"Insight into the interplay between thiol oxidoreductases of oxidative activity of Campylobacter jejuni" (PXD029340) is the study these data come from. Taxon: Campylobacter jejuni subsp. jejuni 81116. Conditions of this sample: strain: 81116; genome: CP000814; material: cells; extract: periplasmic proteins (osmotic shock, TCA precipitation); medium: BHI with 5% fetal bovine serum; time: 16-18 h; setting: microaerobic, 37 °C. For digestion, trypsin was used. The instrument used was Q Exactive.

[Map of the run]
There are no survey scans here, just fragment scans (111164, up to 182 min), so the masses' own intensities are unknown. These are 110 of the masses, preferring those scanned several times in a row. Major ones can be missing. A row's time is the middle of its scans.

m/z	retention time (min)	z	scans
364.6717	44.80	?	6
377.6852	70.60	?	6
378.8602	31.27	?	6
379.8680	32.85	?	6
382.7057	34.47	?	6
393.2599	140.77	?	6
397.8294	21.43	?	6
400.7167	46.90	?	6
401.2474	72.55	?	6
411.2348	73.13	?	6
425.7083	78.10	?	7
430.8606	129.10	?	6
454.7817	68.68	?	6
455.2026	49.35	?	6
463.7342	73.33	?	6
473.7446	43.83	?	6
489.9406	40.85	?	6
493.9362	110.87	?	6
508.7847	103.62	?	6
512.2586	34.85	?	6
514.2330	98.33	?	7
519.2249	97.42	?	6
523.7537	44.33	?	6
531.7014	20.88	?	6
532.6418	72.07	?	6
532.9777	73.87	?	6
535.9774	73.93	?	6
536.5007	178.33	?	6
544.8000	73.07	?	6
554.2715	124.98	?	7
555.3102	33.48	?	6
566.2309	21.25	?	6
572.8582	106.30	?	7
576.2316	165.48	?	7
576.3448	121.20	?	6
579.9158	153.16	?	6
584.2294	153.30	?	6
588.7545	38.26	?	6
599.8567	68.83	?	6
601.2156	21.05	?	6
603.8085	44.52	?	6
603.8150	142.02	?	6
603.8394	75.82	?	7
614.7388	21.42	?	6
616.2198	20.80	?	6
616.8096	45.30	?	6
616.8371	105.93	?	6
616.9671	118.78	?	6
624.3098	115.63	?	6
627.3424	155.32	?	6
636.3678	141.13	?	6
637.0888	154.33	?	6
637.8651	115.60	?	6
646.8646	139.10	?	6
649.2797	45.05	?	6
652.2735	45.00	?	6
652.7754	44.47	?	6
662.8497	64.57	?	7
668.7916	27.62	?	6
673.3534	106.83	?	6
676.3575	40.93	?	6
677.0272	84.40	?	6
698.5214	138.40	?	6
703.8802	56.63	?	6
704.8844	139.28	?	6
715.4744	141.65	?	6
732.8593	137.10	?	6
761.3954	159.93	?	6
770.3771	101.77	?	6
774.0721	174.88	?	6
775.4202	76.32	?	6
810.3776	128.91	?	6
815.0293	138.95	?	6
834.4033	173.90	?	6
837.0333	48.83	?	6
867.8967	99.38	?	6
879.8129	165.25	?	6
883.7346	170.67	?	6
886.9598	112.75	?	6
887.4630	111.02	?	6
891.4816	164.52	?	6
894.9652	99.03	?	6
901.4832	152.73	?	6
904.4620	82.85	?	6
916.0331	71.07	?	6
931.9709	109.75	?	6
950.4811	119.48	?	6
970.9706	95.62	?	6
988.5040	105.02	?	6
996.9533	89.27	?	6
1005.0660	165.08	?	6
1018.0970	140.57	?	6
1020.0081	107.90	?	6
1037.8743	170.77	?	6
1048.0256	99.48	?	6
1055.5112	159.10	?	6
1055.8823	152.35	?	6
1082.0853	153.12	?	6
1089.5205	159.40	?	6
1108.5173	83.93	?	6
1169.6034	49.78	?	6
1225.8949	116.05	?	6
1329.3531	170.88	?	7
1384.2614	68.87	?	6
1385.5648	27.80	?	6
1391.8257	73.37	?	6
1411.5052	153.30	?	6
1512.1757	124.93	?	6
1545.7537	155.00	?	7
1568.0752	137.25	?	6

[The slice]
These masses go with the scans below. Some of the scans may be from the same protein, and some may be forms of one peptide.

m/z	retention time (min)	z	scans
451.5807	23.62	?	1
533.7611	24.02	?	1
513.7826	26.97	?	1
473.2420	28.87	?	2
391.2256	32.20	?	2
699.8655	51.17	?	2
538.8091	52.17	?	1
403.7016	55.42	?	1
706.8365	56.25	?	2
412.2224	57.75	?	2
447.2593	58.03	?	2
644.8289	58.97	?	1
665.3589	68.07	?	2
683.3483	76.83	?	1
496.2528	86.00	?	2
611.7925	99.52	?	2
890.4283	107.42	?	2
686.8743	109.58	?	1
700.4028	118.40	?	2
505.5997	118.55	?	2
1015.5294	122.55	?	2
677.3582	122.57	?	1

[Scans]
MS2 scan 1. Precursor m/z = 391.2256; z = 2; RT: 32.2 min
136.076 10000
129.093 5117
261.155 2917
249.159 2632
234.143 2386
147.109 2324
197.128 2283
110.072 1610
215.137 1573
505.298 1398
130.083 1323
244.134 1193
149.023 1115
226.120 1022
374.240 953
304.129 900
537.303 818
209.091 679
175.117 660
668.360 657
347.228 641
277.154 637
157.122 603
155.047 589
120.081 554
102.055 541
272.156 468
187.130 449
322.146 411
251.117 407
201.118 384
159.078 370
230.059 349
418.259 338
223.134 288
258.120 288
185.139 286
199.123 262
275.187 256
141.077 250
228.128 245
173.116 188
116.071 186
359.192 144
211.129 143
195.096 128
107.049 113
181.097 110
Best hit: LYSAISK [probable]
From: Transaldolase (tal, A8FK69)
Identified fragments:
136.076 10000 "immonium Y"
129.093 5117 "?"
261.155 2917 "?"
249.159 2632 "a2"
234.143 2386 "y2"
147.109 2324 "?"
197.128 2283 "?"
110.072 1610 "?"
215.137 1573 "?"
505.298 1398 "y5"
130.083 1323 "?"
244.134 1193 "?"
149.023 1115 "?"
226.120 1022 "?"
374.240 953 "?"
304.129 900 "?"
537.303 818 "?"
209.091 679 "?"
175.117 660 "?"
668.360 657 "y6"
347.228 641 "y3"
277.154 637 "b2"
157.122 603 "?"
155.047 589 "?"
120.081 554 "?"
102.055 541 "?"
272.156 468 "?"
187.130 449 "?"
322.146 411 "?"
251.117 407 "?"
201.118 384 "?"
159.078 370 "?"
230.059 349 "?"
418.259 338 "y4"
223.134 288 "?"
258.120 288 "?"
185.139 286 "?"
199.123 262 "?"
275.187 256 "?"
141.077 250 "?"
228.128 245 "?"
173.116 188 "?"
116.071 186 "?"
359.192 144 "int SAIS"
211.129 143 "?"
195.096 128 "?"
107.049 113 "?"
181.097 110 "?"

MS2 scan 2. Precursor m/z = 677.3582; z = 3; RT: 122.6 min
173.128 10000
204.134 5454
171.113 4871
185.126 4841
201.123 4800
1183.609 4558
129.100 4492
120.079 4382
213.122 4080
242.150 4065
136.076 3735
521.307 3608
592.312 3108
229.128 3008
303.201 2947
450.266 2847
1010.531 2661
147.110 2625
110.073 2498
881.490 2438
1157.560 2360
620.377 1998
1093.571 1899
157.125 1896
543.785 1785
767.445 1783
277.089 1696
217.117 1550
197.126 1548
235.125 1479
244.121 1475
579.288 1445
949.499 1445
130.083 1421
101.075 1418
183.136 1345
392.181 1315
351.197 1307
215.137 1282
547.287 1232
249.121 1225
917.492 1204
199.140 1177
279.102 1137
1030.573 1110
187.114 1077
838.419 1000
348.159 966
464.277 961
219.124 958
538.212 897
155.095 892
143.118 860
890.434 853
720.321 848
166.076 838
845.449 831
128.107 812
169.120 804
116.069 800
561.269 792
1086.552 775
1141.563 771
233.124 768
Best hit: IGALYDLTPHNEIELGFK [probable]
From: Porin family protein (JYC20_000619, A0AAN3QW39)
Identified fragments:
173.128 10000 "?"
204.134 5454 "?"
171.113 4871 "b2"
185.126 4841 "?"
201.123 4800 "?"
1183.609 4558 "y10"
129.100 4492 "?"
120.079 4382 "immonium F"
213.122 4080 "?"
242.150 4065 "b3"
136.076 3735 "immonium Y"
521.307 3608 "?"
592.312 3108 "y10 2+"
229.128 3008 "?"
303.201 2947 "?"
450.266 2847 "?"
1010.531 2661 "?"
147.110 2625 "y1"
110.073 2498 "immonium H"
881.490 2438 "?"
1157.560 2360 "?"
620.377 1998 "?"
1093.571 1899 "?"
157.125 1896 "?"
543.785 1785 "y9 2+"
767.445 1783 "?"
277.089 1696 "?"
217.117 1550 "?"
197.126 1548 "?"
235.125 1479 "?"
244.121 1475 "?"
579.288 1445 "?"
949.499 1445 "y8"
130.083 1421 "?"
101.075 1418 "?"
183.136 1345 "?"
392.181 1315 "int LYD"
351.197 1307 "y3"
215.137 1282 "?"
547.287 1232 "?"
249.121 1225 "?"
917.492 1204 "?"
199.140 1177 "?"
279.102 1137 "?"
1030.573 1110 "?"
187.114 1077 "?"
838.419 1000 "y14 2+"
348.159 966 "?"
464.277 961 "?"
219.124 958 "?"
538.212 897 "?"
155.095 892 "?"
143.118 860 "a2"
890.434 853 "?"
720.321 848 "?"
166.076 838 "?"
845.449 831 "?"
128.107 812 "?"
169.120 804 "?"
116.069 800 "?"
561.269 792 "?"
1086.552 775 "y9"
1141.563 771 "?"
233.124 768 "?"

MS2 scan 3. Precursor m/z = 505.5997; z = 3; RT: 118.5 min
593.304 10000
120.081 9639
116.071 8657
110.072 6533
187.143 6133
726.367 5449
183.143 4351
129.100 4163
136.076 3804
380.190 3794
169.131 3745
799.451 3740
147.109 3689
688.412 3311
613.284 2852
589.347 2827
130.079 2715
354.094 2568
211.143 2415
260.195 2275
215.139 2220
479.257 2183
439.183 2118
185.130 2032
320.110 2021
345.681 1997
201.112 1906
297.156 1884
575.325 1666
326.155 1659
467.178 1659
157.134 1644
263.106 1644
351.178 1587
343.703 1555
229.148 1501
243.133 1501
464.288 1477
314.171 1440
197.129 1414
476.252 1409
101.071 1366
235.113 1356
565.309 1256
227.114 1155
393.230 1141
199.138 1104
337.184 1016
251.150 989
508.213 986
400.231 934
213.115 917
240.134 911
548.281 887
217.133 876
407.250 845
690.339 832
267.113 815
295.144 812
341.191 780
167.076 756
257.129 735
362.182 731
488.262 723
Best hit: LEHVNPVIC(mmts)GFIK [confident]
From: CTP synthase (pyrG, A8FJJ0)
Identified fragments:
593.304 10000 "b5"
120.081 9639 "immonium F"
116.071 8657 "?"
110.072 6533 "immonium H"
187.143 6133 "?"
726.367 5449 "y6"
183.143 4351 "?"
129.100 4163 "?"
136.076 3804 "?"
380.190 3794 "b3"
169.131 3745 "?"
799.451 3740 "?"
147.109 3689 "?"
688.412 3311 "?"
613.284 2852 "y5"
589.347 2827 "?"
130.079 2715 "?"
354.094 2568 "int C(mmts)GF"
211.143 2415 "?"
260.195 2275 "y2"
215.139 2220 "a2"
479.257 2183 "b4"
439.183 2118 "?"
185.130 2032 "?"
320.110 2021 "int IC(mmts)G"
345.681 1997 "b6 2+"
201.112 1906 "?"
297.156 1884 "b5 2+"
575.325 1666 "?"
326.155 1659 "?"
467.178 1659 "int IC(mmts)GF"
157.134 1644 "?"
263.106 1644 "?"
351.178 1587 "int HVN"
343.703 1555 "?"
229.148 1501 "?"
243.133 1501 "b2"
464.288 1477 "y4"
314.171 1440 "?"
197.129 1414 "?"
476.252 1409 "?"
101.071 1366 "?"
235.113 1356 "?"
565.309 1256 "a5"
227.114 1155 "?"
393.230 1141 "?"
199.138 1104 "?"
337.184 1016 "?"
251.150 989 "?"
508.213 986 "?"
400.231 934 "?"
213.115 917 "?"
240.134 911 "b4 2+"
548.281 887 "?"
217.133 876 "?"
407.250 845 "?"
690.339 832 "?"
267.113 815 "?"
295.144 812 "?"
341.191 780 "?"
167.076 756 "?"
257.129 735 "?"
362.182 731 "b3-H2O"
488.262 723 "?"

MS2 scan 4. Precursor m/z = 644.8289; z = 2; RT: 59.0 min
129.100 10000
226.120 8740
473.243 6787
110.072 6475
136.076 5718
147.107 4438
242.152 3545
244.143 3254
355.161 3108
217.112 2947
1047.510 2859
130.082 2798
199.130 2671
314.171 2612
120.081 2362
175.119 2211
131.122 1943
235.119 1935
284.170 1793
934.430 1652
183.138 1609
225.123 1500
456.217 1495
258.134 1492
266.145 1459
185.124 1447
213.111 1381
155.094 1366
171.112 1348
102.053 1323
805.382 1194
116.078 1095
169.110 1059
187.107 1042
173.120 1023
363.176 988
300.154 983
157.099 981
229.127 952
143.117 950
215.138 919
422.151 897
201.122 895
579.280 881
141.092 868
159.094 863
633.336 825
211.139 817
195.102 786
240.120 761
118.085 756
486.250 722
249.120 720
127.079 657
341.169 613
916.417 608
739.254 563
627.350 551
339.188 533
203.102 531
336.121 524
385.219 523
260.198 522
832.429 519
Best hit: IQIEGDFTTHK [confident]
From: Porin family protein (JYC20_000619, A0AAN3QW39)
Identified fragments:
129.100 10000 "?"
226.120 8740 "?"
473.243 6787 "?"
110.072 6475 "immonium H"
136.076 5718 "?"
147.107 4438 "?"
242.152 3545 "b2"
244.143 3254 "?"
355.161 3108 "?"
217.112 2947 "?"
1047.510 2859 "y9"
130.082 2798 "?"
199.130 2671 "?"
314.171 2612 "?"
120.081 2362 "immonium F"
175.119 2211 "?"
131.122 1943 "?"
235.119 1935 "?"
284.170 1793 "y2"
934.430 1652 "y8"
183.138 1609 "?"
225.123 1500 "b2-NH3"
456.217 1495 "?"
258.134 1492 "?"
266.145 1459 "?"
185.124 1447 "?"
213.111 1381 "?"
155.094 1366 "?"
171.112 1348 "?"
102.053 1323 "?"
805.382 1194 "y7"
116.078 1095 "?"
169.110 1059 "?"
187.107 1042 "?"
173.120 1023 "?"
363.176 988 "?"
300.154 983 "int IEG"
157.099 981 "?"
229.127 952 "?"
143.117 950 "?"
215.138 919 "?"
422.151 897 "?"
201.122 895 "?"
579.280 881 "y10-H2O 2+"
141.092 868 "?"
159.094 863 "?"
633.336 825 "y5"
211.139 817 "?"
195.102 786 "?"
240.120 761 "?"
118.085 756 "?"
486.250 722 "?"
249.120 720 "?"
127.079 657 "?"
341.169 613 "?"
916.417 608 "y8-H2O"
739.254 563 "?"
627.350 551 "?"
339.188 533 "?"
203.102 531 "?"
336.121 524 "?"
385.219 523 "y3"
260.198 522 "?"
832.429 519 "?"

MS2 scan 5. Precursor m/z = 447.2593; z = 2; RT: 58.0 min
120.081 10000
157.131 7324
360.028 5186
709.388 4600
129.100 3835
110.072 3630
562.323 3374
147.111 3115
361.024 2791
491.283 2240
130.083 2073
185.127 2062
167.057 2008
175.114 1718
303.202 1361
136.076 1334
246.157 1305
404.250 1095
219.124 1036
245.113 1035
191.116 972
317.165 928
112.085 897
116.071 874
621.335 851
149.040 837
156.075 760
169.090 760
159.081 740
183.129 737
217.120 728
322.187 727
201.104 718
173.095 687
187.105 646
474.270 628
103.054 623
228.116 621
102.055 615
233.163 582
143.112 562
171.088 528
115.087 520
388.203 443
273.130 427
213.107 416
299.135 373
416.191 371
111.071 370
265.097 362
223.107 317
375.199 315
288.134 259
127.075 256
Best hit: ALFASTGVK [confident]
From: Transaldolase (tal, A8FK69)
Identified fragments:
120.081 10000 "immonium F"
157.131 7324 "a2"
360.028 5186 "?"
709.388 4600 "y7"
129.100 3835 "?"
110.072 3630 "?"
562.323 3374 "y6"
147.111 3115 "y1"
361.024 2791 "?"
491.283 2240 "y5"
130.083 2073 "?"
185.127 2062 "b2"
167.057 2008 "?"
175.114 1718 "?"
303.202 1361 "y3"
136.076 1334 "?"
246.157 1305 "?"
404.250 1095 "y4"
219.124 1036 "?"
245.113 1035 "?"
191.116 972 "?"
317.165 928 "?"
112.085 897 "?"
116.071 874 "?"
621.335 851 "?"
149.040 837 "?"
156.075 760 "?"
169.090 760 "?"
159.081 740 "?"
183.129 737 "?"
217.120 728 "?"
322.187 727 "?"
201.104 718 "?"
173.095 687 "?"
187.105 646 "?"
474.270 628 "?"
103.054 623 "?"
228.116 621 "?"
102.055 615 "?"
233.163 582 "?"
143.112 562 "?"
171.088 528 "?"
115.087 520 "?"
388.203 443 "?"
273.130 427 "?"
213.107 416 "?"
299.135 373 "?"
416.191 371 "?"
111.071 370 "?"
265.097 362 "?"
223.107 317 "?"
375.199 315 "?"
288.134 259 "?"
127.075 256 "?"

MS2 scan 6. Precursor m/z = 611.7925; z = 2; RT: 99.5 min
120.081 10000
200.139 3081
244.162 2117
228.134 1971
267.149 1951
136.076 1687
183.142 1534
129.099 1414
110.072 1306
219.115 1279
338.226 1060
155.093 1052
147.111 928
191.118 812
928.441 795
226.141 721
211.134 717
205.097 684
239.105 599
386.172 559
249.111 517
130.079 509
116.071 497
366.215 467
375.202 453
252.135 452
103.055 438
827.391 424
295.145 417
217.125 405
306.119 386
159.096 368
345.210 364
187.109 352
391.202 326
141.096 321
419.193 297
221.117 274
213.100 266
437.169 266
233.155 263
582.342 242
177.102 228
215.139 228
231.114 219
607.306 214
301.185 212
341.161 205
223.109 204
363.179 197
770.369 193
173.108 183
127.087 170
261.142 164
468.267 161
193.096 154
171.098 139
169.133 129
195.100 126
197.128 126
Best hit: FFTGYDFTPK [confident]
From: Porin family protein (JYC20_000619, A0AAN3QW39)
Identified fragments:
120.081 10000 "immonium F"
200.139 3081 "?"
244.162 2117 "y2"
228.134 1971 "?"
267.149 1951 "a2"
136.076 1687 "immonium Y"
183.142 1534 "?"
129.099 1414 "?"
110.072 1306 "?"
219.115 1279 "?"
338.226 1060 "?"
155.093 1052 "?"
147.111 928 "y1"
191.118 812 "?"
928.441 795 "y8"
226.141 721 "?"
211.134 717 "?"
205.097 684 "?"
239.105 599 "?"
386.172 559 "?"
249.111 517 "?"
130.079 509 "?"
116.071 497 "?"
366.215 467 "?"
375.202 453 "?"
252.135 452 "?"
103.055 438 "?"
827.391 424 "y7"
295.145 417 "b2"
217.125 405 "?"
306.119 386 "?"
159.096 368 "?"
345.210 364 "y3"
187.109 352 "?"
391.202 326 "?"
141.096 321 "?"
419.193 297 "?"
221.117 274 "?"
213.100 266 "?"
437.169 266 "?"
233.155 263 "?"
582.342 242 "?"
177.102 228 "?"
215.139 228 "?"
231.114 219 "?"
607.306 214 "y5"
301.185 212 "?"
341.161 205 "?"
223.109 204 "?"
363.179 197 "?"
770.369 193 "y6"
173.108 183 "?"
127.087 170 "?"
261.142 164 "?"
468.267 161 "?"
193.096 154 "?"
171.098 139 "?"
169.133 129 "?"
195.100 126 "?"
197.128 126 "?"

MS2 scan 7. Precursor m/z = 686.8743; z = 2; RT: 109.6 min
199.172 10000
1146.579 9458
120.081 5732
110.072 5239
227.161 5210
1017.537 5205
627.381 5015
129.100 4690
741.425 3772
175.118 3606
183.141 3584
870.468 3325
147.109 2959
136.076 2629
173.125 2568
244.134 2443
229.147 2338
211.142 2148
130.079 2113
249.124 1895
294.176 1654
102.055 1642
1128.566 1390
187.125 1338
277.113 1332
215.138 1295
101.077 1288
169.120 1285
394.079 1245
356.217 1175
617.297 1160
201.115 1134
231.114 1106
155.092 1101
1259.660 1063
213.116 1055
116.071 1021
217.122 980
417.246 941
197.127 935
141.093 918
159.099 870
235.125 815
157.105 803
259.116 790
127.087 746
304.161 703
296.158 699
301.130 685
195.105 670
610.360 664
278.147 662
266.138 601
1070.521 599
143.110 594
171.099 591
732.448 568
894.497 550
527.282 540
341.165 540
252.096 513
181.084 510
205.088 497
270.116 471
Best hit: IIEFENPIIER [confident]
From: Ferric uptake regulation protein (fur, A8FKI7)
Identified fragments:
199.172 10000 "?"
1146.579 9458 "y9"
120.081 5732 "immonium F"
110.072 5239 "?"
227.161 5210 "?"
1017.537 5205 "y8"
627.381 5015 "y5"
129.100 4690 "?"
741.425 3772 "y6"
175.118 3606 "y1"
183.141 3584 "?"
870.468 3325 "y7"
147.109 2959 "?"
136.076 2629 "?"
173.125 2568 "?"
244.134 2443 "?"
229.147 2338 "?"
211.142 2148 "?"
130.079 2113 "?"
249.124 1895 "?"
294.176 1654 "?"
102.055 1642 "immonium E"
1128.566 1390 "y9-H2O"
187.125 1338 "?"
277.113 1332 "?"
215.138 1295 "?"
101.077 1288 "?"
169.120 1285 "?"
394.079 1245 "?"
356.217 1175 "b3"
617.297 1160 "?"
201.115 1134 "?"
231.114 1106 "?"
155.092 1101 "?"
1259.660 1063 "y10"
213.116 1055 "?"
116.071 1021 "?"
217.122 980 "?"
417.246 941 "y3"
197.127 935 "?"
141.093 918 "?"
159.099 870 "?"
235.125 815 "?"
157.105 803 "?"
259.116 790 "?"
127.087 746 "?"
304.161 703 "y2"
296.158 699 "?"
301.130 685 "?"
195.105 670 "?"
610.360 664 "y5-NH3"
278.147 662 "?"
266.138 601 "?"
1070.521 599 "?"
143.110 594 "?"
171.099 591 "?"
732.448 568 "?"
894.497 550 "?"
527.282 540 "?"
341.165 540 "?"
252.096 513 "?"
181.084 510 "?"
205.088 497 "?"
270.116 471 "?"

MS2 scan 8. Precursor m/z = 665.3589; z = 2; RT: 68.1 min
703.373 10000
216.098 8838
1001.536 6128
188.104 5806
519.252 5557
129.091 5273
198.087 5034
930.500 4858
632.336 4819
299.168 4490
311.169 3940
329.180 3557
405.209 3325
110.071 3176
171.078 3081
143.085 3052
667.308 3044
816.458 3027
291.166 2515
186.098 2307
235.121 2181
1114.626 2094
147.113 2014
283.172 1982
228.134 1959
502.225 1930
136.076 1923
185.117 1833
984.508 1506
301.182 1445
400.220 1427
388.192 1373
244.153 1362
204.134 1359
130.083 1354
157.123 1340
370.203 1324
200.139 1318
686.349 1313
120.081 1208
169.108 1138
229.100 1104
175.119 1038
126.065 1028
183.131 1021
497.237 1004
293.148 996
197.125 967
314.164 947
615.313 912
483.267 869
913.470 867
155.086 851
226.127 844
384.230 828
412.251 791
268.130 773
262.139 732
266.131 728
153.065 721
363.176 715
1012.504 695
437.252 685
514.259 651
Best hit: NTLANIALNNSGK [confident]
From: Large ribosomal subunit protein uL10 (rplJ, A8FKR1)
Identified fragments:
703.373 10000 "y7"
216.098 8838 "b2"
1001.536 6128 "y10"
188.104 5806 "a2"
519.252 5557 "y5"
129.091 5273 "?"
198.087 5034 "b2-H2O"
930.500 4858 "y9"
632.336 4819 "y6"
299.168 4490 "?"
311.169 3940 "b3-H2O"
329.180 3557 "b3"
405.209 3325 "y4"
110.071 3176 "?"
171.078 3081 "?"
143.085 3052 "?"
667.308 3044 "?"
816.458 3027 "y8"
291.166 2515 "y3"
186.098 2307 "?"
235.121 2181 "?"
1114.626 2094 "y11"
147.113 2014 "y1"
283.172 1982 "?"
228.134 1959 "int NI"
502.225 1930 "y5-NH3"
136.076 1923 "?"
185.117 1833 "?"
984.508 1506 "y10-NH3"
301.182 1445 "?"
400.220 1427 "b4"
388.192 1373 "?"
244.153 1362 "?"
204.134 1359 "y2"
130.083 1354 "?"
157.123 1340 "?"
370.203 1324 "?"
200.139 1318 "int NI-CO"
686.349 1313 "y7-NH3"
120.081 1208 "?"
169.108 1138 "?"
229.100 1104 "?"
175.119 1038 "?"
126.065 1028 "?"
183.131 1021 "?"
497.237 1004 "b5-NH3"
293.148 996 "?"
197.125 967 "?"
314.164 947 "?"
615.313 912 "y6-NH3"
483.267 869 "?"
913.470 867 "y9-NH3"
155.086 851 "?"
226.127 844 "?"
384.230 828 "?"
412.251 791 "?"
268.130 773 "?"
262.139 732 "?"
266.131 728 "?"
153.065 721 "?"
363.176 715 "?"
1012.504 695 "?"
437.252 685 "?"
514.259 651 "b5"

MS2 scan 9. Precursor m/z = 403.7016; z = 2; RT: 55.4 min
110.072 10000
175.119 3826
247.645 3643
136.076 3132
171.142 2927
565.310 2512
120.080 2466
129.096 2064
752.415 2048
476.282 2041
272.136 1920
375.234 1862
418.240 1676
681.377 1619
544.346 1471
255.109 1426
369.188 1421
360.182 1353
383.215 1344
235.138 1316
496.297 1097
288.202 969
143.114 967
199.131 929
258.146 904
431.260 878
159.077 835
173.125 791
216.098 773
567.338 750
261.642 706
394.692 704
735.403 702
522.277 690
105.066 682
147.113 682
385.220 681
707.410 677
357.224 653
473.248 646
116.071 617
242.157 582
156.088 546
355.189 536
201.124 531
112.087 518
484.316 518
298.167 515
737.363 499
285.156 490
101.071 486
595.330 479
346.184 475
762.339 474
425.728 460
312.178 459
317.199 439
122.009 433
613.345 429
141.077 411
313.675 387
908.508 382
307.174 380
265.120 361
Best hit: NTDTSLR [probable]
From: ShlB/FhaC/HecB family hemolysin secretion/activation protein (GRO02_03730, A0A6F9MVS2)
Identified fragments:
110.072 10000 "?"
175.119 3826 "y1"
247.645 3643 "?"
136.076 3132 "?"
171.142 2927 "?"
565.310 2512 "?"
120.080 2466 "?"
129.096 2064 "?"
752.415 2048 "?"
476.282 2041 "y4"
272.136 1920 "?"
375.234 1862 "y3"
418.240 1676 "?"
681.377 1619 "?"
544.346 1471 "?"
255.109 1426 "?"
369.188 1421 "?"
360.182 1353 "?"
383.215 1344 "?"
235.138 1316 "?"
496.297 1097 "?"
288.202 969 "y2"
143.114 967 "?"
199.131 929 "?"
258.146 904 "?"
431.260 878 "?"
159.077 835 "?"
173.125 791 "?"
216.098 773 "b2"
567.338 750 "?"
261.642 706 "?"
394.692 704 "?"
735.403 702 "?"
522.277 690 "?"
105.066 682 "?"
147.113 682 "?"
385.220 681 "?"
707.410 677 "?"
357.224 653 "y3-H2O"
473.248 646 "?"
116.071 617 "?"
242.157 582 "?"
156.088 546 "?"
355.189 536 "?"
201.124 531 "?"
112.087 518 "immonium R-NH3"
484.316 518 "?"
298.167 515 "?"
737.363 499 "?"
285.156 490 "?"
101.071 486 "?"
595.330 479 "?"
346.184 475 "?"
762.339 474 "?"
425.728 460 "?"
312.178 459 "?"
317.199 439 "?"
122.009 433 "?"
613.345 429 "?"
141.077 411 "?"
313.675 387 "?"
908.508 382 "?"
307.174 380 "?"
265.120 361 "?"
Likely also present: VVTGVANALAHR, charge 3, m/z 403.23; its peaks: y2 312.178, y3 383.215, y4 496.297, y5 567.338, y6 681.377, y7 752.415, y9 908.508

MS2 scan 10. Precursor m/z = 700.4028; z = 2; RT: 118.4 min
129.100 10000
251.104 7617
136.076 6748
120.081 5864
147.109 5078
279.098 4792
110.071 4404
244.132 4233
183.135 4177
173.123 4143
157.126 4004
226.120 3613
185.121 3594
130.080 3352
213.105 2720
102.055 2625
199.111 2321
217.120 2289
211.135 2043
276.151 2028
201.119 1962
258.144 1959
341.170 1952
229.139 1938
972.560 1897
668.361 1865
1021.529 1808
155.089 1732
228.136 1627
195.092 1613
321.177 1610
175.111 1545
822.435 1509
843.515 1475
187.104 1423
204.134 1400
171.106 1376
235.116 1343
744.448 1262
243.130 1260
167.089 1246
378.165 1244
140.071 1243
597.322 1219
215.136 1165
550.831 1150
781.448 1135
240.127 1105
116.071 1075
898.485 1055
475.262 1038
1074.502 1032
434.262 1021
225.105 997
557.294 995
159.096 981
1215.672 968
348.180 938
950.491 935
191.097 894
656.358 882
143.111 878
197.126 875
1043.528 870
Best hit: ALDKEVLELLEK [probable]
From: Hydrogenase expression/formation protein HypE (B5Y32_05880, A0AAX0NJ97)
Identified fragments:
129.100 10000 "y1-H2O"
251.104 7617 "?"
136.076 6748 "?"
120.081 5864 "?"
147.109 5078 "?"
279.098 4792 "?"
110.071 4404 "?"
244.132 4233 "?"
183.135 4177 "?"
173.123 4143 "?"
157.126 4004 "?"
226.120 3613 "?"
185.121 3594 "?"
130.080 3352 "?"
213.105 2720 "?"
102.055 2625 "immonium E"
199.111 2321 "?"
217.120 2289 "?"
211.135 2043 "?"
276.151 2028 "y2"
201.119 1962 "?"
258.144 1959 "y2-H2O"
341.170 1952 "?"
229.139 1938 "?"
972.560 1897 "y8"
668.361 1865 "?"
1021.529 1808 "?"
155.089 1732 "?"
228.136 1627 "?"
195.092 1613 "?"
321.177 1610 "?"
175.111 1545 "?"
822.435 1509 "?"
843.515 1475 "y7"
187.104 1423 "?"
204.134 1400 "?"
171.106 1376 "?"
235.116 1343 "?"
744.448 1262 "y6"
243.130 1260 "?"
167.089 1246 "?"
378.165 1244 "?"
140.071 1243 "?"
597.322 1219 "?"
215.136 1165 "?"
550.831 1150 "y9 2+"
781.448 1135 "?"
240.127 1105 "?"
116.071 1075 "?"
898.485 1055 "b8"
475.262 1038 "?"
1074.502 1032 "?"
434.262 1021 "?"
225.105 997 "?"
557.294 995 "b5"
159.096 981 "?"
1215.672 968 "y10"
348.180 938 "?"
950.491 935 "?"
191.097 894 "?"
656.358 882 "b6"
143.111 878 "?"
197.126 875 "?"
1043.528 870 "?"
Likely also present: DYVAQFEASALGK, charge 2, m/z 699.85; its peaks: y2 204.134, b2 279.098, b3 378.165, y8 822.435, y9 950.491, y10 1021.529

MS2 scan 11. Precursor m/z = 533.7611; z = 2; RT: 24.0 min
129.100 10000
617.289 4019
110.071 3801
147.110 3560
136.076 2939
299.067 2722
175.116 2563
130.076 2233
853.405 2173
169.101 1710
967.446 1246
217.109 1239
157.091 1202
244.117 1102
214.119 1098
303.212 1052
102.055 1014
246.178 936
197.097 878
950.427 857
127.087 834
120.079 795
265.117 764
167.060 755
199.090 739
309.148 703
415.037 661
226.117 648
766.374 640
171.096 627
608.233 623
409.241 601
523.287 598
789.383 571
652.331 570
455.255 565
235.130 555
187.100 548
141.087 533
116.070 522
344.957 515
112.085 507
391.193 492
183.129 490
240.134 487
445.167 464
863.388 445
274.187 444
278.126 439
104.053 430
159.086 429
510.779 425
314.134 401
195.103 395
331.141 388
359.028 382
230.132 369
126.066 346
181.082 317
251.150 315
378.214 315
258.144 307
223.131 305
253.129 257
Best hit: VNSNENYVK [confident]
From: Cytochrome-c peroxidase (FKE59_06640, A0A6C7Q4E2)
Identified fragments:
129.100 10000 "?"
617.289 4019 "?"
110.071 3801 "?"
147.110 3560 "?"
136.076 2939 "immonium Y"
299.067 2722 "?"
175.116 2563 "?"
130.076 2233 "?"
853.405 2173 "y7"
169.101 1710 "?"
967.446 1246 "y8"
217.109 1239 "?"
157.091 1202 "?"
244.117 1102 "?"
214.119 1098 "b2"
303.212 1052 "?"
102.055 1014 "immonium E"
246.178 936 "y2"
197.097 878 "?"
950.427 857 "y8-NH3"
127.087 834 "?"
120.079 795 "?"
265.117 764 "?"
167.060 755 "?"
199.090 739 "?"
309.148 703 "?"
415.037 661 "?"
226.117 648 "?"
766.374 640 "y6"
171.096 627 "?"
608.233 623 "?"
409.241 601 "y3"
523.287 598 "y4"
789.383 571 "?"
652.331 570 "y5"
455.255 565 "?"
235.130 555 "?"
187.100 548 "?"
141.087 533 "?"
116.070 522 "?"
344.957 515 "?"
112.085 507 "?"
391.193 492 "?"
183.129 490 "?"
240.134 487 "?"
445.167 464 "?"
863.388 445 "?"
274.187 444 "?"
278.126 439 "?"
104.053 430 "?"
159.086 429 "?"
510.779 425 "?"
314.134 401 "?"
195.103 395 "?"
331.141 388 "?"
359.028 382 "?"
230.132 369 "?"
126.066 346 "?"
181.082 317 "?"
251.150 315 "?"
378.214 315 "?"
258.144 307 "?"
223.131 305 "?"
253.129 257 "?"

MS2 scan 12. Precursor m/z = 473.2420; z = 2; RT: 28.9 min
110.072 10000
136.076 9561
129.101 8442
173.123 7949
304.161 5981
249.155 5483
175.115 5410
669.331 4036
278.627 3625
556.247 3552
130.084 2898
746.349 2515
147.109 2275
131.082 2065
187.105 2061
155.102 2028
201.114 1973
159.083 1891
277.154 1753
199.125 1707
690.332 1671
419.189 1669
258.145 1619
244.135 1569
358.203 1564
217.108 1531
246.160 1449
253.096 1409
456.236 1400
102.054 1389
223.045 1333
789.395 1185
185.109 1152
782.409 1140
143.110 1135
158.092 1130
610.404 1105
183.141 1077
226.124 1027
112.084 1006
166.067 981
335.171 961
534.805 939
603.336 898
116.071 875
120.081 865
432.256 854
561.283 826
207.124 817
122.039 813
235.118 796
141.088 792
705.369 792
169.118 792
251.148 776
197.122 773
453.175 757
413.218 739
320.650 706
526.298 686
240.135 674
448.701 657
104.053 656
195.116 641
Best hit: YLIHDER [confident]
From: Small ribosomal subunit protein uS17 (rpsQ, A8FP12)
Identified fragments:
110.072 10000 "immonium H"
136.076 9561 "immonium Y"
129.101 8442 "?"
173.123 7949 "?"
304.161 5981 "y2"
249.155 5483 "?"
175.115 5410 "?"
669.331 4036 "y5"
278.627 3625 "y4 2+"
556.247 3552 "y4"
130.084 2898 "?"
746.349 2515 "?"
147.109 2275 "?"
131.082 2065 "?"
187.105 2061 "?"
155.102 2028 "?"
201.114 1973 "?"
159.083 1891 "?"
277.154 1753 "b2"
199.125 1707 "?"
690.332 1671 "?"
419.189 1669 "y3"
258.145 1619 "?"
244.135 1569 "?"
358.203 1564 "?"
217.108 1531 "?"
246.160 1449 "?"
253.096 1409 "?"
456.236 1400 "?"
102.054 1389 "immonium E"
223.045 1333 "?"
789.395 1185 "?"
185.109 1152 "?"
782.409 1140 "y6"
143.110 1135 "?"
158.092 1130 "y1-NH3"
610.404 1105 "?"
183.141 1077 "?"
226.124 1027 "?"
112.084 1006 "?"
166.067 981 "?"
335.171 961 "y5 2+"
534.805 939 "?"
603.336 898 "?"
116.071 875 "?"
120.081 865 "?"
432.256 854 "?"
561.283 826 "?"
207.124 817 "?"
122.039 813 "?"
235.118 796 "?"
141.088 792 "?"
705.369 792 "?"
169.118 792 "?"
251.148 776 "?"
197.122 773 "?"
453.175 757 "?"
413.218 739 "?"
320.650 706 "?"
526.298 686 "?"
240.135 674 "?"
448.701 657 "?"
104.053 656 "?"
195.116 641 "?"

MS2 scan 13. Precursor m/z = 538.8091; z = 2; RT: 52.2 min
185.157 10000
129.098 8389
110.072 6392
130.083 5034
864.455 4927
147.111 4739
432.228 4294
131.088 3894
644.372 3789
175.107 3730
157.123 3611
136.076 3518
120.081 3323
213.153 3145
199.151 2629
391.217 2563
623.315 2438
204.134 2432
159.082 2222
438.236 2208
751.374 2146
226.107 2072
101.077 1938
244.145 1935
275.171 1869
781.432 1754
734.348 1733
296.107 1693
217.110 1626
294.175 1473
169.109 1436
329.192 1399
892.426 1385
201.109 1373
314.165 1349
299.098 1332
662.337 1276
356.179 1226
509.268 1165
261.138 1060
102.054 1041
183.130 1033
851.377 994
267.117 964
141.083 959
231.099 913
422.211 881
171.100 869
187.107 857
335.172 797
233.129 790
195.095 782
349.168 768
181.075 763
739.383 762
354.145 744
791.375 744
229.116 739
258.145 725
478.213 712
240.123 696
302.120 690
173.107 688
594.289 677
Best hit: VILQNAYGAK [confident]
From: Hydrogenase expression/formation protein HypE (B5Y32_05880, A0AAX0NJ97)
Identified fragments:
185.157 10000 "?"
129.098 8389 "?"
110.072 6392 "?"
130.083 5034 "?"
864.455 4927 "y8"
147.111 4739 "y1"
432.228 4294 "?"
131.088 3894 "?"
644.372 3789 "?"
175.107 3730 "?"
157.123 3611 "?"
136.076 3518 "immonium Y"
120.081 3323 "?"
213.153 3145 "?"
199.151 2629 "?"
391.217 2563 "?"
623.315 2438 "y6"
204.134 2432 "?"
159.082 2222 "?"
438.236 2208 "y4"
751.374 2146 "y7"
226.107 2072 "?"
101.077 1938 "?"
244.145 1935 "?"
275.171 1869 "y3"
781.432 1754 "?"
734.348 1733 "y7-NH3"
296.107 1693 "?"
217.110 1626 "?"
294.175 1473 "?"
169.109 1436 "?"
329.192 1399 "?"
892.426 1385 "?"
201.109 1373 "?"
314.165 1349 "?"
299.098 1332 "?"
662.337 1276 "?"
356.179 1226 "?"
509.268 1165 "y5"
261.138 1060 "?"
102.054 1041 "?"
183.130 1033 "?"
851.377 994 "?"
267.117 964 "?"
141.083 959 "?"
231.099 913 "?"
422.211 881 "?"
171.100 869 "?"
187.107 857 "?"
335.172 797 "?"
233.129 790 "?"
195.095 782 "?"
349.168 768 "?"
181.075 763 "?"
739.383 762 "?"
354.145 744 "?"
791.375 744 "?"
229.116 739 "?"
258.145 725 "y3-NH3"
478.213 712 "?"
240.123 696 "?"
302.120 690 "?"
173.107 688 "?"
594.289 677 "?"

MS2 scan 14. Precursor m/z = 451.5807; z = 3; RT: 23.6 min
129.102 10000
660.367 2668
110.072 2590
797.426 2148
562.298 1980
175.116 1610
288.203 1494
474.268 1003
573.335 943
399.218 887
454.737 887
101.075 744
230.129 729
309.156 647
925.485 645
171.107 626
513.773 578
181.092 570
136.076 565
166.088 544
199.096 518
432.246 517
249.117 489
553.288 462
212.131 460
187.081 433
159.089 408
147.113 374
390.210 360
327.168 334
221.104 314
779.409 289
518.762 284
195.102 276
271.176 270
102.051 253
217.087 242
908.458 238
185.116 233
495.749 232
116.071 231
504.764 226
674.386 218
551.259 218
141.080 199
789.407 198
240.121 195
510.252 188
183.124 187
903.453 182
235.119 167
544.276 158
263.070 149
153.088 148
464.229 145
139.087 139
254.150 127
Best hit: TKPTQHSVGELR [confident]
From: CTP synthase (pyrG, A8FJJ0)
Identified fragments:
129.102 10000 "?"
660.367 2668 "y6"
110.072 2590 "immonium H"
797.426 2148 "y7"
562.298 1980 "y10 2+"
175.116 1610 "y1"
288.203 1494 "y2"
474.268 1003 "y4"
573.335 943 "y5"
399.218 887 "y7 2+"
454.737 887 "y8-NH3 2+"
101.075 744 "?"
230.129 729 "?"
309.156 647 "int PTQ-H2O"
925.485 645 "y8"
171.107 626 "?"
513.773 578 "y9 2+"
181.092 570 "?"
136.076 565 "?"
166.088 544 "?"
199.096 518 "?"
432.246 517 "?"
249.117 489 "?"
553.288 462 "y10-H2O 2+"
212.131 460 "?"
187.081 433 "?"
159.089 408 "?"
147.113 374 "?"
390.210 360 "y7-H2O 2+"
327.168 334 "int PTQ"
221.104 314 "?"
779.409 289 "y7-H2O"
518.762 284 "?"
195.102 276 "?"
271.176 270 "y2-NH3"
102.051 253 "?"
217.087 242 "?"
908.458 238 "y8-NH3"
185.116 233 "?"
495.749 232 "?"
116.071 231 "?"
504.764 226 "y9-H2O 2+"
674.386 218 "?"
551.259 218 "int PTQHS"
141.080 199 "?"
789.407 198 "?"
240.121 195 "?"
510.252 188 "?"
183.124 187 "?"
903.453 182 "?"
235.119 167 "?"
544.276 158 "?"
263.070 149 "?"
153.088 148 "?"
464.229 145 "?"
139.087 139 "?"
254.150 127 "?"

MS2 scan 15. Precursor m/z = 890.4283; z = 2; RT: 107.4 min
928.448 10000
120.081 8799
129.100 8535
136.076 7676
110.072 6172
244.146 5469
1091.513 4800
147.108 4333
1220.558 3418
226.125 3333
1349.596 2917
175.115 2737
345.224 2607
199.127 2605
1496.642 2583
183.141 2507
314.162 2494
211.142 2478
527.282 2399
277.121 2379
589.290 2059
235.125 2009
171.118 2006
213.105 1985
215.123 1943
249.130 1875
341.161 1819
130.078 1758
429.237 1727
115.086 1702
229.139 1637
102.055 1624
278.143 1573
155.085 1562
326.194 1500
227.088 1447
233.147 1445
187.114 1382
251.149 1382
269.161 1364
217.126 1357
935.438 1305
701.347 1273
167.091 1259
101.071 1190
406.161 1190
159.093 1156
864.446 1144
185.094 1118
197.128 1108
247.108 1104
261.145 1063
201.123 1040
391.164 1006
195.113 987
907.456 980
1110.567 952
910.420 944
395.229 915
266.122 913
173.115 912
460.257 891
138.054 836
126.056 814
Best hit: IGIFEEYPNQEDLGR [confident]
From: Cytochrome-c peroxidase (FKE59_06640, A0A6C7Q4E2)
Identified fragments:
928.448 10000 "y8"
120.081 8799 "immonium F"
129.100 8535 "?"
136.076 7676 "immonium Y"
110.072 6172 "?"
244.146 5469 "?"
1091.513 4800 "y9"
147.108 4333 "?"
1220.558 3418 "y10"
226.125 3333 "?"
1349.596 2917 "y11"
175.115 2737 "?"
345.224 2607 "y3"
199.127 2605 "?"
1496.642 2583 "y12"
183.141 2507 "?"
314.162 2494 "?"
211.142 2478 "?"
527.282 2399 "?"
277.121 2379 "?"
589.290 2059 "y5"
235.125 2009 "?"
171.118 2006 "?"
213.105 1985 "?"
215.123 1943 "?"
249.130 1875 "?"
341.161 1819 "?"
130.078 1758 "?"
429.237 1727 "?"
115.086 1702 "?"
229.139 1637 "?"
102.055 1624 "immonium E"
278.143 1573 "?"
155.085 1562 "?"
326.194 1500 "?"
227.088 1447 "?"
233.147 1445 "?"
187.114 1382 "?"
251.149 1382 "?"
269.161 1364 "?"
217.126 1357 "?"
935.438 1305 "?"
701.347 1273 "?"
167.091 1259 "?"
101.071 1190 "immonium Q"
406.161 1190 "int FEE"
159.093 1156 "?"
864.446 1144 "?"
185.094 1118 "?"
197.128 1108 "?"
247.108 1104 "?"
261.145 1063 "?"
201.123 1040 "?"
391.164 1006 "?"
195.113 987 "?"
907.456 980 "?"
1110.567 952 "?"
910.420 944 "y8-H2O"
395.229 915 "?"
266.122 913 "?"
173.115 912 "?"
460.257 891 "y4"
138.054 836 "?"
126.056 814 "?"

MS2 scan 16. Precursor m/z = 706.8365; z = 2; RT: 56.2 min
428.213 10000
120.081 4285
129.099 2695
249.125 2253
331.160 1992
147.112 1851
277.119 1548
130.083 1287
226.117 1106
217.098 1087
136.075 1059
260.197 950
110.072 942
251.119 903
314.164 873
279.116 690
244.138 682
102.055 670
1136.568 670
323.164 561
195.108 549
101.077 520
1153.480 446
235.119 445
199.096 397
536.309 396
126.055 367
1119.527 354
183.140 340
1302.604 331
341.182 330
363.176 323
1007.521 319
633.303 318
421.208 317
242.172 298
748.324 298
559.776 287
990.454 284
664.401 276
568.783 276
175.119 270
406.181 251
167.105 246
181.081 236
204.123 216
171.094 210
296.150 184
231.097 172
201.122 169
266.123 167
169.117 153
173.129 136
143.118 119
Best hit: FEENNDKFEIK [probable]
From: Large ribosomal subunit protein uL10 (rplJ, A8FKR1)
Identified fragments:
428.213 10000 "?"
120.081 4285 "immonium F"
129.099 2695 "?"
249.125 2253 "a2"
331.160 1992 "?"
147.112 1851 "y1"
277.119 1548 "b2"
130.083 1287 "?"
226.117 1106 "?"
217.098 1087 "?"
136.075 1059 "?"
260.197 950 "y2"
110.072 942 "?"
251.119 903 "?"
314.164 873 "?"
279.116 690 "?"
244.138 682 "?"
102.055 670 "immonium E"
1136.568 670 "y9"
323.164 561 "?"
195.108 549 "?"
101.077 520 "?"
1153.480 446 "b9"
235.119 445 "?"
199.096 397 "?"
536.309 396 "y4"
126.055 367 "?"
1119.527 354 "y9-NH3"
183.140 340 "?"
1302.604 331 "?"
341.182 330 "?"
363.176 323 "?"
1007.521 319 "y8"
633.303 318 "y10 2+"
421.208 317 "?"
242.172 298 "?"
748.324 298 "?"
559.776 287 "y9-H2O 2+"
990.454 284 "?"
664.401 276 "y5"
568.783 276 "y9 2+"
175.119 270 "?"
406.181 251 "?"
167.105 246 "?"
181.081 236 "?"
204.123 216 "?"
171.094 210 "?"
296.150 184 "?"
231.097 172 "?"
201.122 169 "?"
266.123 167 "?"
169.117 153 "?"
173.129 136 "?"
143.118 119 "?"

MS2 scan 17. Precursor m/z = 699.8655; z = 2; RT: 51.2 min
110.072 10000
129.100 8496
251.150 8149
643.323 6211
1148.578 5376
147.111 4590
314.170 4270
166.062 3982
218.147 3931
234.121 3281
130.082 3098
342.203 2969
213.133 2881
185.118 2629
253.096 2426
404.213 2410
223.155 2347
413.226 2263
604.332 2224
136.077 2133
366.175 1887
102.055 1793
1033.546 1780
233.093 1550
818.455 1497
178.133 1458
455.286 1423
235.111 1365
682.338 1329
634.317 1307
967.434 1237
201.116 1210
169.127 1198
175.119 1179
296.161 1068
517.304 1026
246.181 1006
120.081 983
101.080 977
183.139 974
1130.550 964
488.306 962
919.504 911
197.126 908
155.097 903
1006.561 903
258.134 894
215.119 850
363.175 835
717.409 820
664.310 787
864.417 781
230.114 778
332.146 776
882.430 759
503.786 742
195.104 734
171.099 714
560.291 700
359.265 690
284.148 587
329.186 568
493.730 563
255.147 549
Best hit: LHDNTTLSLGEAK [confident]
From: Transaldolase (tal, A8FK69)
Identified fragments:
110.072 10000 "immonium H"
129.100 8496 "y1-H2O"
251.150 8149 "b2"
643.323 6211 "y12 2+"
1148.578 5376 "y11"
147.111 4590 "y1"
314.170 4270 "?"
166.062 3982 "?"
218.147 3931 "y2"
234.121 3281 "?"
130.082 3098 "?"
342.203 2969 "?"
213.133 2881 "?"
185.118 2629 "?"
253.096 2426 "?"
404.213 2410 "y4"
223.155 2347 "a2"
413.226 2263 "?"
604.332 2224 "y6"
136.077 2133 "?"
366.175 1887 "b3"
102.055 1793 "immonium E"
1033.546 1780 "y10"
233.093 1550 "?"
818.455 1497 "y8"
178.133 1458 "?"
455.286 1423 "?"
235.111 1365 "?"
682.338 1329 "?"
634.317 1307 "y12-H2O 2+"
967.434 1237 "?"
201.116 1210 "?"
169.127 1198 "?"
175.119 1179 "?"
296.161 1068 "?"
517.304 1026 "y5"
246.181 1006 "?"
120.081 983 "?"
101.080 977 "?"
183.139 974 "?"
1130.550 964 "y11-H2O"
488.306 962 "?"
919.504 911 "y9"
197.126 908 "?"
155.097 903 "?"
1006.561 903 "?"
258.134 894 "?"
215.119 850 "?"
363.175 835 "?"
717.409 820 "y7"
664.310 787 "b6-H2O"
864.417 781 "b8-H2O"
230.114 778 "?"
332.146 776 "?"
882.430 759 "b8"
503.786 742 "?"
195.104 734 "?"
171.099 714 "?"
560.291 700 "?"
359.265 690 "?"
284.148 587 "?"
329.186 568 "y3-H2O"
493.730 563 "?"
255.147 549 "?"

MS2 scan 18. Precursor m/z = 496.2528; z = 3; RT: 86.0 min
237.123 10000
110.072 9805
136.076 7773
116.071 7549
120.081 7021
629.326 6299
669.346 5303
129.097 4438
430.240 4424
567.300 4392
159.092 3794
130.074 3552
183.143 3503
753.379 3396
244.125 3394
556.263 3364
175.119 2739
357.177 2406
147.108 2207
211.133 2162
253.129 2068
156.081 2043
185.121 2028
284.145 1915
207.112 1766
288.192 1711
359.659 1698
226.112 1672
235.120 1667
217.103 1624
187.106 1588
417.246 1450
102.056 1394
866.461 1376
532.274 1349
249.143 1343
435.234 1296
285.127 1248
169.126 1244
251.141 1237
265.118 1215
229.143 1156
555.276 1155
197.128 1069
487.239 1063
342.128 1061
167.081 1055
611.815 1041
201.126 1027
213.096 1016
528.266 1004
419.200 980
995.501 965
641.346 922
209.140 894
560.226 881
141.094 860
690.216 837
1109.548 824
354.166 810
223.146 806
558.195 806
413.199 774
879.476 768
Best hit: TYINELWHGPTR [confident]
From: Threonine synthase (CHQ01_08790, A0A5T2BTZ9)
Identified fragments:
237.123 10000 "a2"
110.072 9805 "immonium H"
136.076 7773 "immonium Y"
116.071 7549 "?"
120.081 7021 "?"
629.326 6299 "?"
669.346 5303 "?"
129.097 4438 "?"
430.240 4424 "y4"
567.300 4392 "y5"
159.092 3794 "immonium W"
130.074 3552 "y2-NH3 2+"
183.143 3503 "?"
753.379 3396 "y6"
244.125 3394 "?"
556.263 3364 "?"
175.119 2739 "y1"
357.177 2406 "int INE"
147.108 2207 "?"
211.133 2162 "?"
253.129 2068 "?"
156.081 2043 "?"
185.121 2028 "?"
284.145 1915 "?"
207.112 1766 "y4-NH3 2+"
288.192 1711 "?"
359.659 1698 "?"
226.112 1672 "?"
235.120 1667 "?"
217.103 1624 "?"
187.106 1588 "?"
417.246 1450 "?"
102.056 1394 "immonium E"
866.461 1376 "y7"
532.274 1349 "?"
249.143 1343 "?"
435.234 1296 "?"
285.127 1248 "?"
169.126 1244 "?"
251.141 1237 "?"
265.118 1215 "b2"
229.143 1156 "?"
555.276 1155 "y9 2+"
197.128 1069 "?"
487.239 1063 "?"
342.128 1061 "?"
167.081 1055 "?"
611.815 1041 "y10 2+"
201.126 1027 "?"
213.096 1016 "?"
528.266 1004 "?"
419.200 980 "?"
995.501 965 "y8"
641.346 922 "?"
209.140 894 "?"
560.226 881 "?"
141.094 860 "?"
690.216 837 "?"
1109.548 824 "y9"
354.166 810 "?"
223.146 806 "?"
558.195 806 "?"
413.199 774 "?"
879.476 768 "?"
Likely also present: FHM(ox)QWLPDEIR, charge 3, m/z 496.57; its peaks: y3 417.246, y4 532.274, b4 560.226, y5 629.326

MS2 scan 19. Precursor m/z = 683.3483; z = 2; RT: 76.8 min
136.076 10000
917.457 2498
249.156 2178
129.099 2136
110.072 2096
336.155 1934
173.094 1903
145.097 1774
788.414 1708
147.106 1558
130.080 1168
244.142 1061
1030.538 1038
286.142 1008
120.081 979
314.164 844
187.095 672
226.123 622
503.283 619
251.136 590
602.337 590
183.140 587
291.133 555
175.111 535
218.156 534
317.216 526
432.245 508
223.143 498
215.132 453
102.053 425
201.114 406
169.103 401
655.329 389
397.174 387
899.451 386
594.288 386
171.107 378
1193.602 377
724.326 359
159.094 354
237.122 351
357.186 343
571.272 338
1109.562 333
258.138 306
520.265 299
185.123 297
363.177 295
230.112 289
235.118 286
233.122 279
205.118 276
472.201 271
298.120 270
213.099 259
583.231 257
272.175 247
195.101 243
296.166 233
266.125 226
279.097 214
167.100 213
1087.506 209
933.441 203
Best hit: TAYIEGEVADVAK [confident]
From: Large ribosomal subunit protein uL10 (rplJ, A8FKR1)
Identified fragments:
136.076 10000 "immonium Y"
917.457 2498 "y9"
249.156 2178 "?"
129.099 2136 "?"
110.072 2096 "?"
336.155 1934 "b3"
173.094 1903 "b2"
145.097 1774 "a2"
788.414 1708 "y8"
147.106 1558 "?"
130.080 1168 "?"
244.142 1061 "?"
1030.538 1038 "y10"
286.142 1008 "int GEV"
120.081 979 "?"
314.164 844 "?"
187.095 672 "?"
226.123 622 "?"
503.283 619 "y5"
251.136 590 "?"
602.337 590 "?"
183.140 587 "?"
291.133 555 "?"
175.111 535 "?"
218.156 534 "?"
317.216 526 "y3"
432.245 508 "y4"
223.143 498 "?"
215.132 453 "?"
102.053 425 "?"
201.114 406 "?"
169.103 401 "?"
655.329 389 "?"
397.174 387 "?"
899.451 386 "y9-H2O"
594.288 386 "?"
171.107 378 "?"
1193.602 377 "y11"
724.326 359 "?"
159.094 354 "?"
237.122 351 "?"
357.186 343 "?"
571.272 338 "?"
1109.562 333 "?"
258.138 306 "?"
520.265 299 "?"
185.123 297 "?"
363.177 295 "?"
230.112 289 "?"
235.118 286 "?"
233.122 279 "?"
205.118 276 "?"
472.201 271 "?"
298.120 270 "?"
213.099 259 "?"
583.231 257 "?"
272.175 247 "?"
195.101 243 "?"
296.166 233 "?"
266.125 226 "?"
279.097 214 "?"
167.100 213 "?"
1087.506 209 "?"
933.441 203 "?"

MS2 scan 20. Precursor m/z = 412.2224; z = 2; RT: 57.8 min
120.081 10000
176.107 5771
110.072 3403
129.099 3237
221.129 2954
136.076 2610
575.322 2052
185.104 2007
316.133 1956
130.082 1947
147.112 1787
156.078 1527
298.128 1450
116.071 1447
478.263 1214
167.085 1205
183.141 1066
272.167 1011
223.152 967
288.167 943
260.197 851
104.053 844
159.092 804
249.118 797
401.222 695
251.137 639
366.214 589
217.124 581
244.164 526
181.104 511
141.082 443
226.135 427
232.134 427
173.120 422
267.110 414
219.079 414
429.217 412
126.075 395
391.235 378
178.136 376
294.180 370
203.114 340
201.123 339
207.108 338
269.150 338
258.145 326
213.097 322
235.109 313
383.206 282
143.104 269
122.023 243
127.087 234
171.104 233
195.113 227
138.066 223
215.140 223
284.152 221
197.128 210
Best hit: FTPSMIK [likely]
From: Threonine synthase (CHQ01_08790, A0A5T2BTZ9), if the peptide is right
Identified fragments:
120.081 10000 "immonium F"
176.107 5771 "?"
110.072 3403 "?"
129.099 3237 "?"
221.129 2954 "a2"
136.076 2610 "?"
575.322 2052 "y5"
185.104 2007 "?"
316.133 1956 "int PSM"
130.082 1947 "?"
147.112 1787 "y1"
156.078 1527 "?"
298.128 1450 "?"
116.071 1447 "?"
478.263 1214 "y4"
167.085 1205 "?"
183.141 1066 "?"
272.167 1011 "?"
223.152 967 "?"
288.167 943 "y5 2+"
260.197 851 "y2"
104.053 844 "immonium M"
159.092 804 "?"
249.118 797 "?"
401.222 695 "?"
251.137 639 "?"
366.214 589 "?"
217.124 581 "?"
244.164 526 "?"
181.104 511 "?"
141.082 443 "?"
226.135 427 "?"
232.134 427 "?"
173.120 422 "?"
267.110 414 "?"
219.079 414 "?"
429.217 412 "int PSMI"
126.075 395 "?"
391.235 378 "y3"
178.136 376 "?"
294.180 370 "?"
203.114 340 "?"
201.123 339 "?"
207.108 338 "?"
269.150 338 "?"
258.145 326 "?"
213.097 322 "?"
235.109 313 "?"
383.206 282 "?"
143.104 269 "?"
122.023 243 "?"
127.087 234 "?"
171.104 233 "?"
195.113 227 "?"
138.066 223 "?"
215.140 223 "?"
284.152 221 "?"
197.128 210 "?"

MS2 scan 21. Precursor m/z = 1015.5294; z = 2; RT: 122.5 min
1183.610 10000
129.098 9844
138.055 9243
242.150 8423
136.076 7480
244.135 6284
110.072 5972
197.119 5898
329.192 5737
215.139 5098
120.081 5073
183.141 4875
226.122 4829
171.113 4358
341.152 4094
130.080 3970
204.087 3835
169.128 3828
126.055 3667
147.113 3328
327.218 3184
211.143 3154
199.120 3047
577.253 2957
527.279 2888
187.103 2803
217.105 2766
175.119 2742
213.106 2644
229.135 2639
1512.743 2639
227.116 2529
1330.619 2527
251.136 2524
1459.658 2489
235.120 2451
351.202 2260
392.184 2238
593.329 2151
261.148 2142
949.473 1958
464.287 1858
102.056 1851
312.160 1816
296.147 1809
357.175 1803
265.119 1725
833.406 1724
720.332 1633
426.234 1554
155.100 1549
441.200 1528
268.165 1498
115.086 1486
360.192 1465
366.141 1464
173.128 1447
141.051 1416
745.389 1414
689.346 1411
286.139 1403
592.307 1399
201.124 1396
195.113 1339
Same neutral mass as scan 2, at another charge and at about the same time. Shared peaks include scan 2's b2, b3, y1, y3, y10 and y10 2+.
Best hit: IGALYDLTPHNEIELGFK [probable]
From: Porin family protein (JYC20_000619, A0AAN3QW39)
Identified fragments:
1183.610 10000 "y10"
129.098 9844 "?"
138.055 9243 "?"
242.150 8423 "b3"
136.076 7480 "immonium Y"
244.135 6284 "?"
110.072 5972 "immonium H"
197.119 5898 "?"
329.192 5737 "?"
215.139 5098 "?"
120.081 5073 "immonium F"
183.141 4875 "?"
226.122 4829 "?"
171.113 4358 "b2"
341.152 4094 "?"
130.080 3970 "?"
204.087 3835 "?"
169.128 3828 "?"
126.055 3667 "?"
147.113 3328 "y1"
327.218 3184 "?"
211.143 3154 "?"
199.120 3047 "?"
577.253 2957 "?"
527.279 2888 "?"
187.103 2803 "?"
217.105 2766 "?"
175.119 2742 "?"
213.106 2644 "?"
229.135 2639 "?"
1512.743 2639 "?"
227.116 2529 "?"
1330.619 2527 "?"
251.136 2524 "?"
1459.658 2489 "?"
235.120 2451 "?"
351.202 2260 "y3"
392.184 2238 "int LYD"
593.329 2151 "y5"
261.148 2142 "?"
949.473 1958 "?"
464.287 1858 "y4"
102.056 1851 "immonium E"
312.160 1816 "?"
296.147 1809 "?"
357.175 1803 "int NEI"
265.119 1725 "?"
833.406 1724 "?"
720.332 1633 "int PHNEIE"
426.234 1554 "?"
155.100 1549 "?"
441.200 1528 "?"
268.165 1498 "?"
115.086 1486 "?"
360.192 1465 "?"
366.141 1464 "?"
173.128 1447 "?"
141.051 1416 "?"
745.389 1414 "?"
689.346 1411 "?"
286.139 1403 "?"
592.307 1399 "y10 2+"
201.124 1396 "?"
195.113 1339 "?"

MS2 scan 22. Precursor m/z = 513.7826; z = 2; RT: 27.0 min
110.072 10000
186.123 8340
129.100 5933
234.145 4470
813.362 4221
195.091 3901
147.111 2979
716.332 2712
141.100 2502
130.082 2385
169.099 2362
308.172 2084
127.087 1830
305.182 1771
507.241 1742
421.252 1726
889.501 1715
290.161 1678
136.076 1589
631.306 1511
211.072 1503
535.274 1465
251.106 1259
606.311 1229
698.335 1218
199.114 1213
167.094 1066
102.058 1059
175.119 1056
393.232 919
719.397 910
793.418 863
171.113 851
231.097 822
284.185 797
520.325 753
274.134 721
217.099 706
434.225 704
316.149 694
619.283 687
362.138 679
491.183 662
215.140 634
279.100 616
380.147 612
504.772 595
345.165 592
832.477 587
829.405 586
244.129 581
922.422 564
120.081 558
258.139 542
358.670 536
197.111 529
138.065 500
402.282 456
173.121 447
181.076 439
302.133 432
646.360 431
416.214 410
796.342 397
Best hit: HGLIVSGESK [confident]
From: CTP synthase (pyrG, A8FJJ0)
Identified fragments:
110.072 10000 "immonium H"
186.123 8340 "?"
129.100 5933 "?"
234.145 4470 "y2"
813.362 4221 "?"
195.091 3901 "b2"
147.111 2979 "y1"
716.332 2712 "?"
141.100 2502 "?"
130.082 2385 "?"
169.099 2362 "?"
308.172 2084 "b3"
127.087 1830 "?"
305.182 1771 "?"
507.241 1742 "y5"
421.252 1726 "b4"
889.501 1715 "y9"
290.161 1678 "b3-H2O"
136.076 1589 "?"
631.306 1511 "?"
211.072 1503 "?"
535.274 1465 "?"
251.106 1259 "?"
606.311 1229 "y6"
698.335 1218 "?"
199.114 1213 "?"
167.094 1066 "a2"
102.058 1059 "?"
175.119 1056 "?"
393.232 919 "?"
719.397 910 "y7"
793.418 863 "b8"
171.113 851 "?"
231.097 822 "?"
284.185 797 "?"
520.325 753 "b5"
274.134 721 "?"
217.099 706 "?"
434.225 704 "?"
316.149 694 "?"
619.283 687 "?"
362.138 679 "?"
491.183 662 "?"
215.140 634 "?"
279.100 616 "?"
380.147 612 "?"
504.772 595 "prec-H2O 2+"
345.165 592 "?"
832.477 587 "y8"
829.405 586 "?"
244.129 581 "int VSG"
922.422 564 "?"
120.081 558 "?"
258.139 542 "?"
358.670 536 "?"
197.111 529 "?"
138.065 500 "?"
402.282 456 "?"
173.121 447 "?"
181.076 439 "?"
302.133 432 "?"
646.360 431 "b7-H2O"
416.214 410 "?"
796.342 397 "?"

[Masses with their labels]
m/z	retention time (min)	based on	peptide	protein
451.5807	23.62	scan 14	TKPTQHSVGELR	pyrG
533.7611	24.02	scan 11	VNSNENYVK	Cytochrome-c peroxidase (A0A6C7Q4E2)
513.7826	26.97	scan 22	HGLIVSGESK	pyrG
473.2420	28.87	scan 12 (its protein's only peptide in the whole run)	YLIHDER	rpsQ (rests on one peptide)
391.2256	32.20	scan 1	LYSAISK	tal
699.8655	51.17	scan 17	LHDNTTLSLGEAK	tal
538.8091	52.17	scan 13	VILQNAYGAK	Hydrogenase expression/formation protein HypE (A0AAX0NJ97)
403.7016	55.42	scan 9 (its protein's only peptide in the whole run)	NTDTSLR	ShlB/FhaC/HecB family hemolysin secretion/activation protein (A0A6F9MVS2) (rests on one peptide)
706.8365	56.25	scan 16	FEENNDKFEIK	rplJ
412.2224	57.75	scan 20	FTPSMIK (uncertain)	Threonine synthase (A0A5T2BTZ9), if the peptide is right
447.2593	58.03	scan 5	ALFASTGVK	tal
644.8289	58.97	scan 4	IQIEGDFTTHK	Porin family protein (A0AAN3QW39)
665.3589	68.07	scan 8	NTLANIALNNSGK	rplJ
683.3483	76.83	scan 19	TAYIEGEVADVAK	rplJ
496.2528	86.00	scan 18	TYINELWHGPTR	Threonine synthase (A0A5T2BTZ9)
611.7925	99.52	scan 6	FFTGYDFTPK	Porin family protein (A0AAN3QW39)
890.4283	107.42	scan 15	IGIFEEYPNQEDLGR	Cytochrome-c peroxidase (A0A6C7Q4E2)
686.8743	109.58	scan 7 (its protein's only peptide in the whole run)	IIEFENPIIER	fur (rests on one peptide)
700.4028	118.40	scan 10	ALDKEVLELLEK	Hydrogenase expression/formation protein HypE (A0AAX0NJ97)
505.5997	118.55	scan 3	LEHVNPVIC(mmts)GFIK	pyrG
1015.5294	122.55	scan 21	IGALYDLTPHNEIELGFK	Porin family protein (A0AAN3QW39)
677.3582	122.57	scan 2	IGALYDLTPHNEIELGFK	Porin family protein (A0AAN3QW39)

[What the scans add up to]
- Scans 1, 5 and 17: 3 peptides of Transaldolase (tal, A8FK69). These scans cover residues 99-111, 113-119 and 233-241 of its 325 residues.
- Scans 2, 4, 6 and 21: 3 peptides of Porin family protein (JYC20_000619, A0AAN3QW39). These scans cover residues 97-117 and 159-176 of its 214 residues.
- Scans 3, 14 and 22: 3 peptides of CTP synthase (pyrG, A8FJJ0). These scans cover residues 189-200, 487-496 and 523-535 of its 543 residues.
- Scans 8, 16 and 19: 3 peptides of Large ribosomal subunit protein uL10 (rplJ, A8FKR1). These scans cover residues 55-67 and 94-117 of its 159 residues.
- Scans 10 and 13: 2 peptides of Hydrogenase expression/formation protein HypE (B5Y32_05880, A0AAX0NJ97). These scans cover residues 189-200 and 300-309 of its 324 residues.
- Scans 11 and 15: 2 peptides of Cytochrome-c peroxidase (FKE59_06640, A0A6C7Q4E2). These scans cover residues 133-141 and 217-231 of its 305 residues.